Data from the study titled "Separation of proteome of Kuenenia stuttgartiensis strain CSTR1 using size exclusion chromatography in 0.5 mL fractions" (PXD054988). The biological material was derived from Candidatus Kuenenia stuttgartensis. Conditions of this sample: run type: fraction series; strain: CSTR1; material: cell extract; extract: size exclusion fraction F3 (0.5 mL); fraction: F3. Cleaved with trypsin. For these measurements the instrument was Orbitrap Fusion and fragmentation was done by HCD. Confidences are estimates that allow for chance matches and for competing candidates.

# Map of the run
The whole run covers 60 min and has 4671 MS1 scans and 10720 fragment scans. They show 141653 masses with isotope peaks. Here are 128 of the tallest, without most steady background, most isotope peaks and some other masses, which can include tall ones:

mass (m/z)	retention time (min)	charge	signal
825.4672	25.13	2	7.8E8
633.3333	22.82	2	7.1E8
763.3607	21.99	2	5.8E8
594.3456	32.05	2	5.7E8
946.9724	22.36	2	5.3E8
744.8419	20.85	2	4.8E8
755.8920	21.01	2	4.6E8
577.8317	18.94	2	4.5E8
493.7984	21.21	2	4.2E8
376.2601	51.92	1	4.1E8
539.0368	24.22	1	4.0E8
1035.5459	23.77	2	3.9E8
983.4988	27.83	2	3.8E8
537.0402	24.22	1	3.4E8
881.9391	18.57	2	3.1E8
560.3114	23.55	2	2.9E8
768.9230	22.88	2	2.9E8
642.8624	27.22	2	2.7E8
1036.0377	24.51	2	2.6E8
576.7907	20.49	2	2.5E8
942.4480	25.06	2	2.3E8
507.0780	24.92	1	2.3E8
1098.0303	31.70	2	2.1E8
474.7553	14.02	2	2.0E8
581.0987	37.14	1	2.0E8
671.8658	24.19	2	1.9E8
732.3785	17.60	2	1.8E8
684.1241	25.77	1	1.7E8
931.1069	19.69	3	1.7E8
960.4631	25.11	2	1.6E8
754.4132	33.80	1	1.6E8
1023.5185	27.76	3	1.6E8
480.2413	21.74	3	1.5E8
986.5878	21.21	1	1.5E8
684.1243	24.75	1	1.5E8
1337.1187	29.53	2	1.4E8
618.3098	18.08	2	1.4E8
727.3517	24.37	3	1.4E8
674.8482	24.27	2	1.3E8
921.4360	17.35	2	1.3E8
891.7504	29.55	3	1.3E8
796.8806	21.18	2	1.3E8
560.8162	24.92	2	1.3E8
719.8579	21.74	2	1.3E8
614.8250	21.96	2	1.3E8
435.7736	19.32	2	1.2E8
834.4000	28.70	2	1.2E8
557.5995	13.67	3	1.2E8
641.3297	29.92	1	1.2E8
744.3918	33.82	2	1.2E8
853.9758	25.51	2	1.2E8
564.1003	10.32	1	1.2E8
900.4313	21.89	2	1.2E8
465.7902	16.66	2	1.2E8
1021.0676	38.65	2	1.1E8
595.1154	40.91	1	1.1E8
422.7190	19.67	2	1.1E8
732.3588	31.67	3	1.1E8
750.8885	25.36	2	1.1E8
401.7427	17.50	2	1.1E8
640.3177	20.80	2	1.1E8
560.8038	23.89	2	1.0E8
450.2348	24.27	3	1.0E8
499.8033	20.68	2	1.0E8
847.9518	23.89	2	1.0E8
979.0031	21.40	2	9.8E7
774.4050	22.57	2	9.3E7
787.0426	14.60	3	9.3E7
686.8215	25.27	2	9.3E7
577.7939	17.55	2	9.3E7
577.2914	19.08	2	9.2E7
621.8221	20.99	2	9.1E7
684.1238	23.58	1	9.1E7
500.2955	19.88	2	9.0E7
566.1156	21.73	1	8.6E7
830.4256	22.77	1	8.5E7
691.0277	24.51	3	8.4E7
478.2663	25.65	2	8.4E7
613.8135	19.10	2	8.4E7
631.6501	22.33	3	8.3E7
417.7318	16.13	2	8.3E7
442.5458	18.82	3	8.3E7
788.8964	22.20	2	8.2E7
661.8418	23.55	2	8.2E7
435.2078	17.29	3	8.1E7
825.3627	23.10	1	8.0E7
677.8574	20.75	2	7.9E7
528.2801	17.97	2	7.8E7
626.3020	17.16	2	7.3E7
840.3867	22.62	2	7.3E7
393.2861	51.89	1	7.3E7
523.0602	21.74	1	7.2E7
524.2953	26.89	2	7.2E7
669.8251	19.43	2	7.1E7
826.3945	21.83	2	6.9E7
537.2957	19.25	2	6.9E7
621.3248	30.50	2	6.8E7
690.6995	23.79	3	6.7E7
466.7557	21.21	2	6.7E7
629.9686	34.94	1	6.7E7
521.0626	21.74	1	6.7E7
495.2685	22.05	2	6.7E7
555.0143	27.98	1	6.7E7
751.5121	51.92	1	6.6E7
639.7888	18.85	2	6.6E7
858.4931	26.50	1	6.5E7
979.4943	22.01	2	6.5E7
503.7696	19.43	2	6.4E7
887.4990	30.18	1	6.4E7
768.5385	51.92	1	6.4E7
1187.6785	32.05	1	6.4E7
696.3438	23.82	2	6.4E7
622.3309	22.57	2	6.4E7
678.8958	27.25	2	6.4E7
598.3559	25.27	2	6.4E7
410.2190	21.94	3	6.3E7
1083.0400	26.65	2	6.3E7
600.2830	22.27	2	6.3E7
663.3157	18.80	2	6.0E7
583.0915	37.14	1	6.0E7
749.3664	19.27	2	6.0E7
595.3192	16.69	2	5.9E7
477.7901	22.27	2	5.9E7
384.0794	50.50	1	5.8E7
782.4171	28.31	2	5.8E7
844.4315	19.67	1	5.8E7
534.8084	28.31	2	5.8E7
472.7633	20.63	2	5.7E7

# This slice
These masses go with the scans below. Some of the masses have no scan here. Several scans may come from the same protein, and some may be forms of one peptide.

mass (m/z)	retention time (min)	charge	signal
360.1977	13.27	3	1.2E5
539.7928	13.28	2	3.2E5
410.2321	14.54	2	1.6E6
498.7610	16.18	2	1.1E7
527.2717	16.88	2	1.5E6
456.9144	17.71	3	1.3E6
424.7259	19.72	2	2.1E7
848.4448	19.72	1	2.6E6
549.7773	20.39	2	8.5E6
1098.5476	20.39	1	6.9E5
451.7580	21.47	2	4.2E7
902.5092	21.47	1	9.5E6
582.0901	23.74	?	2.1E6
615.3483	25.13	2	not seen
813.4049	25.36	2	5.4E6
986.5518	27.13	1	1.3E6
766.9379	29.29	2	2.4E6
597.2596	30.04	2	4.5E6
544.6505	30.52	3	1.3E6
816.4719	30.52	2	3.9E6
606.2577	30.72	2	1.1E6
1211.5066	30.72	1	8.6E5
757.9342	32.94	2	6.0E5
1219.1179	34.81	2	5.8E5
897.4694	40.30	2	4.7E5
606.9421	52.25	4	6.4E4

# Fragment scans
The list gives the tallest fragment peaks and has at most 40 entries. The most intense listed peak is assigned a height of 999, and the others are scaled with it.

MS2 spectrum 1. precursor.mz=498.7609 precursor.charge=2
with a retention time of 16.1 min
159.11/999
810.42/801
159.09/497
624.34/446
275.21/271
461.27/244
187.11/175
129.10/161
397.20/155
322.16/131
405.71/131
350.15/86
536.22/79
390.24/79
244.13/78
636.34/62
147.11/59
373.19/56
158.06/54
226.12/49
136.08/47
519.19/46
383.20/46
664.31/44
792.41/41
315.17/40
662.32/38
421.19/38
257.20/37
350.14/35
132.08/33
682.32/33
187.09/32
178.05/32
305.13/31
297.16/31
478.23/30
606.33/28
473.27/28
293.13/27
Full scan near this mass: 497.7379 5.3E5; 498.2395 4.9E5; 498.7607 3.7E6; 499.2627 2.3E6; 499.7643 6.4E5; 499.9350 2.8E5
Possible peptides:
* SVWYADKK, 99%
Labelled peaks:
147.11 → y1
275.21 → y2
390.24 → y3
461.27 → y4
624.34 → y5
810.42 → y6
405.71 → y6++
187.11 → b2
373.19 → b3
129.10 → y1-H2O
257.20 → y2-H2O
606.33 → y5-H2O
792.41 → y6-H2O
397.20 → y6-NH3++
159.11 → a2
244.13 → int DK
315.17 → int ADK
322.16 → int WY-CO
350.14 → int YAD
350.15 → int WY
421.19 → int WYA
478.23 → int YADK
536.22 → int WYAD
136.08 → immonium Y
159.09 → immonium W

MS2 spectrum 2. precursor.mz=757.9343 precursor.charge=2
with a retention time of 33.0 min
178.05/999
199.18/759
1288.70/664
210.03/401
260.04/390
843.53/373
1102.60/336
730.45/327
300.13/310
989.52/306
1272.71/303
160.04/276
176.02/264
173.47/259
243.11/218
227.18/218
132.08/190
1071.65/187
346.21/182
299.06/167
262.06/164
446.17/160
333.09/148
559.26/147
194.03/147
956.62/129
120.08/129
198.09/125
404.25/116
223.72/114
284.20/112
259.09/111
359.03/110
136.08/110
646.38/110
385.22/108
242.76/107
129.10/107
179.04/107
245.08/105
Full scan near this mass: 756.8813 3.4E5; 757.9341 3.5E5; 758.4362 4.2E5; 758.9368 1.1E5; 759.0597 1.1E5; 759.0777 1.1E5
Possible peptides:
* IIGC[+57.0215]DIITALVAQK, 99%
Labelled peaks:
346.21 → y3
730.45 → y7
843.53 → y8
956.62 → y9
1071.65 → y10
1288.70 → y12
227.18 → b2
284.20 → b3
559.26 → b5
129.10 → y1-H2O
199.18 → a2
333.09 → int GC[+57.0215]D
446.17 → int IGC[+57.0215]D

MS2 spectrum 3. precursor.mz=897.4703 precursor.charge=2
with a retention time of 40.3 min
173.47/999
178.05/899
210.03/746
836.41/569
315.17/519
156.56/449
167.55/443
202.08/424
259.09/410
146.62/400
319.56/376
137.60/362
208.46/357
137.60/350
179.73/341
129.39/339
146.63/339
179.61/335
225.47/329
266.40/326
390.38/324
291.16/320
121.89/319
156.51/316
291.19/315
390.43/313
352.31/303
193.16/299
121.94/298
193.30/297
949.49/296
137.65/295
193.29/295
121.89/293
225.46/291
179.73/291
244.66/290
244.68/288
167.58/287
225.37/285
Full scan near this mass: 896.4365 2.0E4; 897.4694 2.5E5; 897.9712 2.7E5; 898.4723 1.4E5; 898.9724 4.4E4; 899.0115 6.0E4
Possible peptides:
* SNLVNFGILPLTFTEE, 65%
Labelled peaks:
836.41 → y7
949.49 → y8
202.08 → b2
315.17 → b3
259.09 → y2-H2O

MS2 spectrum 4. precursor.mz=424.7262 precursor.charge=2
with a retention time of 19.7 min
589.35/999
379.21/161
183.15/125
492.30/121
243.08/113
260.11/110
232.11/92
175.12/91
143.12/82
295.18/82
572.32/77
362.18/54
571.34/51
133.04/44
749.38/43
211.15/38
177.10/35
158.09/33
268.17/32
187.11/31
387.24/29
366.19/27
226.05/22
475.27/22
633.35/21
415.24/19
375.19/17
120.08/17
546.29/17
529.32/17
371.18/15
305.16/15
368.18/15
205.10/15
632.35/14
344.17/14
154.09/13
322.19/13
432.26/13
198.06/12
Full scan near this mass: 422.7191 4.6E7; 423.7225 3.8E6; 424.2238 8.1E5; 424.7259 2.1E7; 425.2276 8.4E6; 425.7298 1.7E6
Possible peptides:
* VC[+57.0215]PIGFR, 99%
Labelled peaks:
175.12 → y1
322.19 → y2
379.21 → y3
492.30 → y4
589.35 → y5
295.18 → y5++
749.38 → y6
375.19 → y6++
260.11 → b2
158.09 → y1-NH3
305.16 → y2-NH3
362.18 → y3-NH3
475.27 → y4-NH3
572.32 → y5-NH3
232.11 → a2
177.10 → int GF-CO
183.15 → int PI-CO
205.10 → int GF
211.15 → int PI
268.17 → int PIG
371.18 → int C[+57.0215]PI
415.24 → int PIGF
120.08 → immonium F
133.04 → immonium C(cam)

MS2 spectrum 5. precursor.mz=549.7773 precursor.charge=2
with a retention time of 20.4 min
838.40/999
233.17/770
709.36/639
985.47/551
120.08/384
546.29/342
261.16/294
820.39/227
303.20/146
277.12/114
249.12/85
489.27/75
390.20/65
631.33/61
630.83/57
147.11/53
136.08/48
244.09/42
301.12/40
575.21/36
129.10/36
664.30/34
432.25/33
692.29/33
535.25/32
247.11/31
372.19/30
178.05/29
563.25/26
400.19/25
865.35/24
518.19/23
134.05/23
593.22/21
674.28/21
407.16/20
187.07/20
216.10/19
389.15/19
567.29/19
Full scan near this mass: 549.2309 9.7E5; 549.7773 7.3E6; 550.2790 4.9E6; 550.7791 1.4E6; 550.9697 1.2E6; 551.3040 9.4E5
Possible peptides:
* IFEYGGEGVK, 99%
Labelled peaks:
147.11 → y1
303.20 → y3
432.25 → y4
489.27 → y5
546.29 → y6
709.36 → y7
838.40 → y8
985.47 → y9
261.16 → b2
390.20 → b3
129.10 → y1-H2O
820.39 → y8-H2O
372.19 → b3-H2O
535.25 → b4-H2O
233.17 → a2
187.07 → int GE
244.09 → int GGE
249.12 → int FE-CO
277.12 → int FE
301.12 → int GGEG
407.16 → int EYGG
120.08 → immonium F
136.08 → immonium Y

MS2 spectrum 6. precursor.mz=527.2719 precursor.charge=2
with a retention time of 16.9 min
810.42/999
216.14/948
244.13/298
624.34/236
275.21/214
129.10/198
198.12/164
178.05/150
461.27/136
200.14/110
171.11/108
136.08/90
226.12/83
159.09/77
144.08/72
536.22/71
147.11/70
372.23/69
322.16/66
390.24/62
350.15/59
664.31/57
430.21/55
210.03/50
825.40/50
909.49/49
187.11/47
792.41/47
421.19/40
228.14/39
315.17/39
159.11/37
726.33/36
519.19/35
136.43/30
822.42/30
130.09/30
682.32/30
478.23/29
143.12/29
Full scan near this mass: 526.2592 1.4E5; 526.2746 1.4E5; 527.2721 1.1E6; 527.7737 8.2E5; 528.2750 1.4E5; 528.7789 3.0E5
Relative to scan 1, this peptide measures about 57.02 Da heavier. Recurring here: scan 1's y1, y2, y3, y4, y5 and y6. Moved by the same mass: scan 1's b2 to 244.13, b3 to 430.21.
Possible peptides:
* [+57.0215]-SVWYADKK, 85%
Labelled peaks:
147.11 → y1
275.21 → y2
390.24 → y3
461.27 → y4
624.34 → y5
810.42 → y6
909.49 → y7
244.13 → b2
430.21 → b3
664.31 → b5
129.10 → y1-H2O
130.09 → y1-NH3
372.23 → y3-H2O
792.41 → y6-H2O
226.12 → b2-H2O
216.14 → a2
315.17 → int ADK
322.16 → int WY-CO
350.15 → int WY
421.19 → int WYA
478.23 → int YADK
536.22 → int WYAD
136.08 → immonium Y
159.09 → immonium W

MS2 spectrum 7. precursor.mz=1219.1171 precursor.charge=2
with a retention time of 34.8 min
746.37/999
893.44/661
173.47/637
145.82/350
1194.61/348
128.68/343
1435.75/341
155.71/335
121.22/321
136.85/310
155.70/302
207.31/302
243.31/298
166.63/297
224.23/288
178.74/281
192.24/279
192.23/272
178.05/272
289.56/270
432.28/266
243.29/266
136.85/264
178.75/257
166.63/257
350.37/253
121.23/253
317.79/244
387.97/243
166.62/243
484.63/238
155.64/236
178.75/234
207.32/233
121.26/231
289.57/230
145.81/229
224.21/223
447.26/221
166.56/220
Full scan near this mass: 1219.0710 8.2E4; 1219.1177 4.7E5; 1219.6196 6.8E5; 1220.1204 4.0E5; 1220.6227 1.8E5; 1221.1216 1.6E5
Possible peptides:
* ATITNMGAELGALTSIFPSDAQTK, 60%
Labelled peaks:
447.26 → y4
746.37 → y7
893.44 → y8
1194.61 → y11
1435.75 → y14

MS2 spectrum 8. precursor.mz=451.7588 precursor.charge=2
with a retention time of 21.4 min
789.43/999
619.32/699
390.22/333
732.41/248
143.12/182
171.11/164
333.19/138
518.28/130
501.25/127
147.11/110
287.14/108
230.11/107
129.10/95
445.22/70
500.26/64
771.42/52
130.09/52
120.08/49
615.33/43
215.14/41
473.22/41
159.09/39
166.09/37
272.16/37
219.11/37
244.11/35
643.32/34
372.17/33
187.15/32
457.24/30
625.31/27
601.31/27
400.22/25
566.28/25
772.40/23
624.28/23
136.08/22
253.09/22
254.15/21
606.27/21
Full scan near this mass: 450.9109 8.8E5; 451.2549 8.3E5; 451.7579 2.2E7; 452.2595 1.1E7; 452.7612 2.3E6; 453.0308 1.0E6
Possible peptides:
* LGITQGWK, 99%
Labelled peaks:
147.11 → y1
333.19 → y2
390.22 → y3
518.28 → y4
619.32 → y5
732.41 → y6
789.43 → y7
171.11 → b2
129.10 → y1-H2O
130.09 → y1-NH3
500.26 → y4-H2O
501.25 → y4-NH3
601.31 → y5-H2O
771.42 → y7-H2O
772.40 → y7-NH3
143.12 → a2
187.15 → int IT-CO
215.14 → int IT
230.11 → int TQ
244.11 → int GW
254.15 → int GIT-H2O
272.16 → int GIT
287.14 → int TQG
372.17 → int QGW
400.22 → int GITQ
473.22 → int TQGW
159.09 → immonium W

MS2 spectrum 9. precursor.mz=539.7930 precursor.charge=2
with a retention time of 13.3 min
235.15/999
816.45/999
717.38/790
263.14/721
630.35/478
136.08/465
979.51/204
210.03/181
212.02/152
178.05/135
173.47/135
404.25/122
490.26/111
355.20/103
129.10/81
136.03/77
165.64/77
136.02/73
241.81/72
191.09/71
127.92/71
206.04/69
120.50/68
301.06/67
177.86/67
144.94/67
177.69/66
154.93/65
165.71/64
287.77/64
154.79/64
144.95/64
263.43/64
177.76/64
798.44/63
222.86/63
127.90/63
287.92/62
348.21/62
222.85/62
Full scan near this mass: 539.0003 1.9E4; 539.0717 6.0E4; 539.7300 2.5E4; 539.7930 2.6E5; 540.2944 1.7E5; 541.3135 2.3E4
Possible peptides:
* VYVSPEKEK, 99%
Labelled peaks:
404.25 → y3
630.35 → y5
717.38 → y6
816.45 → y7
979.51 → y8
490.26 → y8++
263.14 → b2
129.10 → y1-H2O
798.44 → y7-H2O
235.15 → a2
355.20 → int PEK
136.08 → immonium Y

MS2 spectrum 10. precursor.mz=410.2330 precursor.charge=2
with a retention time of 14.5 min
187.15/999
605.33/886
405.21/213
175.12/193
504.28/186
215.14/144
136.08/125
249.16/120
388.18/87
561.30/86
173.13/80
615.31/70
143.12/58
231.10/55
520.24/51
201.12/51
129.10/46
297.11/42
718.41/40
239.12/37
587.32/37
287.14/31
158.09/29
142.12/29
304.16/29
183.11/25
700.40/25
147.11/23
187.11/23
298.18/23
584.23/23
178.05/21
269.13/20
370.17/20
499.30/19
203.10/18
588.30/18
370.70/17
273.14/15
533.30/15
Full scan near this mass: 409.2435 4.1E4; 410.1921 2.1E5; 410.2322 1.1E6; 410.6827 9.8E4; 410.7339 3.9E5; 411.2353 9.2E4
Possible peptides:
* TLTVTER, 99%
Labelled peaks:
175.12 → y1
304.16 → y2
405.21 → y3
504.28 → y4
605.33 → y5
718.41 → y6
215.14 → b2
158.09 → y1-NH3
287.14 → y2-NH3
388.18 → y3-NH3
587.32 → y5-H2O
588.30 → y5-NH3
700.40 → y6-H2O
298.18 → b3-H2O
187.15 → a2
173.13 → int TV-CO
183.11 → int TV-H2O
201.12 → int TV
203.10 → int TE-CO
231.10 → int TE

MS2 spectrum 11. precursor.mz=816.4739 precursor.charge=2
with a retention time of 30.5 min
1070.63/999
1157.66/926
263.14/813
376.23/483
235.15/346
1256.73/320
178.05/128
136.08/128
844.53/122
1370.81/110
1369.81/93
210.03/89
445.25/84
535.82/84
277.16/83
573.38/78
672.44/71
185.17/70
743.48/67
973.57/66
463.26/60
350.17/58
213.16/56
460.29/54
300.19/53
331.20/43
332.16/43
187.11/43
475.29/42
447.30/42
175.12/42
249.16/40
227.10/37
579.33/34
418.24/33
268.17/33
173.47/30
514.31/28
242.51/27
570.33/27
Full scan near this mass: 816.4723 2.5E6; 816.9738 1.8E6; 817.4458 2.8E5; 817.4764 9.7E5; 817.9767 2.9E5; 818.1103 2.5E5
Possible peptides:
* VYLVSPETAVITAIR, 99%
Labelled peaks:
175.12 → y1
460.29 → y4
573.38 → y5
672.44 → y6
743.48 → y7
844.53 → y8
973.57 → y9
1070.63 → y10
535.82 → y10++
1157.66 → y11
579.33 → y11++
1256.73 → y12
1369.81 → y13
263.14 → b2
376.23 → b3
475.29 → b4
570.33 → y11-H2O++
235.15 → a2
447.30 → a4
185.17 → int LV-CO
187.11 → int VS
213.16 → int LV
227.10 → int PE
249.16 → int YL-CO
277.16 → int YL
300.19 → int LVS
463.26 → int YLVS
136.08 → immonium Y
1370.81 → y13 13C

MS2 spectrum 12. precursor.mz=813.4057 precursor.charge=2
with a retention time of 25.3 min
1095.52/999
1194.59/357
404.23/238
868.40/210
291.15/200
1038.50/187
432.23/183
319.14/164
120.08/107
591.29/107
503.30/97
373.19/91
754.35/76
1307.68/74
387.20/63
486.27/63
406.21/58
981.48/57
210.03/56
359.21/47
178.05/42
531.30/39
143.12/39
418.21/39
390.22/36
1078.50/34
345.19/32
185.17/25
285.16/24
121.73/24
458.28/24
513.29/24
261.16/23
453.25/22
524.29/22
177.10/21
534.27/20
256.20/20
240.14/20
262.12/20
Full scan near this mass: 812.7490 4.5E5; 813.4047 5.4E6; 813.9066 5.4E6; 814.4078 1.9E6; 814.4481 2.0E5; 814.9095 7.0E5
Possible peptides:
* GGGFLVGGINYGQGSSR, 99%
Labelled peaks:
406.21 → y4
534.27 → y5
591.29 → y6
754.35 → y7
868.40 → y8
981.48 → y9
1038.50 → y10
1095.52 → y11
1194.59 → y12
1307.68 → y13
319.14 → b4
432.23 → b5
531.30 → b6
1078.50 → y11-NH3
513.29 → b6-H2O
291.15 → a4
404.23 → a5
503.30 → a6
261.16 → int FL
262.12 → int GGF
285.16 → int GIN
120.08 → immonium F

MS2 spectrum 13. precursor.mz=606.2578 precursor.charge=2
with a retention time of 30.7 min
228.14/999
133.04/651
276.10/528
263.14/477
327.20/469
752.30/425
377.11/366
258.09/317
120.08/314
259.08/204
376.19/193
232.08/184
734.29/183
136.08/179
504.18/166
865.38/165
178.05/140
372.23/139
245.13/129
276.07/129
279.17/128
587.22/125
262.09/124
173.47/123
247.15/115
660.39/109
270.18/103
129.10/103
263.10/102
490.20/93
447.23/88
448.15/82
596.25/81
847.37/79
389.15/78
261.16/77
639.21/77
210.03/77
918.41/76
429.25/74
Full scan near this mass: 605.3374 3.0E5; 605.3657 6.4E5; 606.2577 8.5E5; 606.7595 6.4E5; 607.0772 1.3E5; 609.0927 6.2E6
Possible peptides:
* TC[+57.0215]DIDFLAC[+57.0215]P, 99%
Labelled peaks:
276.10 → y2
262.09 → b2
377.11 → b3
490.20 → b4
752.30 → b6
865.38 → b7
258.09 → y2-H2O
587.22 → b5-H2O
734.29 → b6-H2O
847.37 → b7-H2O
918.41 → b8-H2O
376.19 → int IDF
389.15 → int C[+57.0215]DI
447.23 → int DFLA
504.18 → int C[+57.0215]DID
120.08 → immonium F
133.04 → immonium C(cam)

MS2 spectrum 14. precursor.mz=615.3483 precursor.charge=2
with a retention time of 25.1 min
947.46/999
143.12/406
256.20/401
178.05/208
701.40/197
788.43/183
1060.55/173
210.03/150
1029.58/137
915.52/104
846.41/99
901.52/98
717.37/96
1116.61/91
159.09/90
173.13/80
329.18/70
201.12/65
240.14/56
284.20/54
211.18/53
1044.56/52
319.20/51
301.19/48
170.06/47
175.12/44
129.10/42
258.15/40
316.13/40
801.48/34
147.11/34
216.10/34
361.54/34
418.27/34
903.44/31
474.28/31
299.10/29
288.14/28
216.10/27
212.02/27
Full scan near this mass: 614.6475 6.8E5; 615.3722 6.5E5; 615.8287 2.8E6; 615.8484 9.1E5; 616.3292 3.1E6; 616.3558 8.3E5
Possible peptides:
* LSGALSPWVTAK, 99%
Labelled peaks:
147.11 → y1
319.20 → y3
418.27 → y4
701.40 → y6
788.43 → y7
901.52 → y8
1029.58 → y10
1116.61 → y11
201.12 → b2
258.15 → b3
329.18 → b4
129.10 → y1-H2O
301.19 → y3-H2O
240.14 → b3-H2O
173.13 → a2
216.10 → int SGA
159.09 → immonium W

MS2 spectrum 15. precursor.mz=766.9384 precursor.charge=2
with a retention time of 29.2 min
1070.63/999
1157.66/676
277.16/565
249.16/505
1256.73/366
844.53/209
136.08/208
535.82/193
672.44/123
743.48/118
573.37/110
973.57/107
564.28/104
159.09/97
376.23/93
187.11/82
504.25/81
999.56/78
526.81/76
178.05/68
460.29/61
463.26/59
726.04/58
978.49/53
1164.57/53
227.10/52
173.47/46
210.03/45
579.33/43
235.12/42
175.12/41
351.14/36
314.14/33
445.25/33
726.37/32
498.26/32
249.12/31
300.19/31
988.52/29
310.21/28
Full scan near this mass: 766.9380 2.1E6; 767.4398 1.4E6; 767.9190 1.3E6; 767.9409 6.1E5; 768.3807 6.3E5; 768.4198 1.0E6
Against scan 11, the neutral mass is about 99.07 Da lighter. Recurring here: scan 11's y7, y8, y9, y10, y10++, y11, y11++ and y12. Moved by the same mass: that scan's b3 to 277.16 (b2 here), b4 to 376.23 (b3 here).
Possible peptides:
* YLVSPETAVITAIR, 99%
Labelled peaks:
175.12 → y1
460.29 → y4
573.37 → y5
672.44 → y6
743.48 → y7
844.53 → y8
973.57 → y9
1070.63 → y10
535.82 → y10++
1157.66 → y11
579.33 → y11++
1256.73 → y12
277.16 → b2
376.23 → b3
463.26 → b4
526.81 → y10-H2O++
445.25 → b4-H2O
249.16 → a2
187.11 → int VS
227.10 → int PE
300.19 → int LVS
314.14 → int SPE
498.26 → int PETAV
136.08 → immonium Y

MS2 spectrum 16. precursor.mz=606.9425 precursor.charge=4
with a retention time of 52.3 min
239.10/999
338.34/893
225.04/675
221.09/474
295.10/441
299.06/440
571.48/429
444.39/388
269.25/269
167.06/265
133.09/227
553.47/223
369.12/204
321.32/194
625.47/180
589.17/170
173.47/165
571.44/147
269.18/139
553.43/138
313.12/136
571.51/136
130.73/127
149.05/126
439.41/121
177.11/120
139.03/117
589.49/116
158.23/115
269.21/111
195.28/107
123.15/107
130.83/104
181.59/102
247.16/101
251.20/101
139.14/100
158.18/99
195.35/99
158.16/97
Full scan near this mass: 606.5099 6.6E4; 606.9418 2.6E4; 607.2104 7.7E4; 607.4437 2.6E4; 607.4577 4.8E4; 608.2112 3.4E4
Possible peptides: no confident match

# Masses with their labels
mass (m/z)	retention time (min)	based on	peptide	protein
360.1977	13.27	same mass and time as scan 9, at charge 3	VYVSPEKEK	Uncharacterized protein (A0A2C9CAX8)
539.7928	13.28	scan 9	VYVSPEKEK	Uncharacterized protein (A0A2C9CAX8)
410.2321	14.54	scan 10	TLTVTER	acnA
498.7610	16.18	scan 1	SVWYADKK	rpsC
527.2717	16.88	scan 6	[+57.0215]-SVWYADKK	rpsC
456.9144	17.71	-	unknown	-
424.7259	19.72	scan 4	VC[+57.0215]PIGFR	rpsC
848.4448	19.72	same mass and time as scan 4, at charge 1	VC[+57.0215]PIGFR	rpsC
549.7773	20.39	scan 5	IFEYGGEGVK	acnA
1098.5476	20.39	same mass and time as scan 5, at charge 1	IFEYGGEGVK	acnA
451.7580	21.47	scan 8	LGITQGWK	rpsC
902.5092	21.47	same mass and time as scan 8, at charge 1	LGITQGWK	rpsC
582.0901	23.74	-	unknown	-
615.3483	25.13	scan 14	LSGALSPWVTAK	acnA
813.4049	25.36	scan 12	GGGFLVGGINYGQGSSR	acnA
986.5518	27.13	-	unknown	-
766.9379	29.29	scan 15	YLVSPETAVITAIR	acnA
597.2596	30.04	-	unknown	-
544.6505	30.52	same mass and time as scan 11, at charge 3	VYLVSPETAVITAIR	acnA
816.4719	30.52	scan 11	VYLVSPETAVITAIR	acnA
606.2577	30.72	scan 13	TC[+57.0215]DIDFLAC[+57.0215]P	Uncharacterized protein (A0A2C9CAX8)
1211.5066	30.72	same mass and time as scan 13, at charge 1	TC[+57.0215]DIDFLAC[+57.0215]P	Uncharacterized protein (A0A2C9CAX8)
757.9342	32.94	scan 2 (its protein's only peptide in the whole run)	IIGC[+57.0215]DIITALVAQK	MANB (rests on one peptide)
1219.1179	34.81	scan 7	ATITNMGAELGALTSIFPSDAQTK (uncertain)	acnA, if the peptide is right
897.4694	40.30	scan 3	SNLVNFGILPLTFTEE (uncertain)	acnA, if the peptide is right
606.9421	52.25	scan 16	unknown	-

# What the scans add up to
- Scans 1, 4, 6 and 8: 3 peptides of Small ribosomal subunit protein uS3 (rpsC, Q1Q151, Kuenenia stuttgartiensis). These scans cover residues 5-27 of its 219 residues.
- Scans 5, 10, 11, 12, 14 and 15: 6 peptides of Aconitate hydratase A (acnA, Q1Q0V3, Kuenenia stuttgartiensis). These scans cover residues 161-172, 191-207, 392-406 and 519-535 of its 641 residues. Scans 3 and 7 may belong here too.
- Scans 9 and 13: 2 peptides of Uncharacterized protein (KsCSTR_31710, A0A2C9CAX8, Kuenenia stuttgartiensis). These scans cover residues 74-82 and 175-184 of its 195 residues.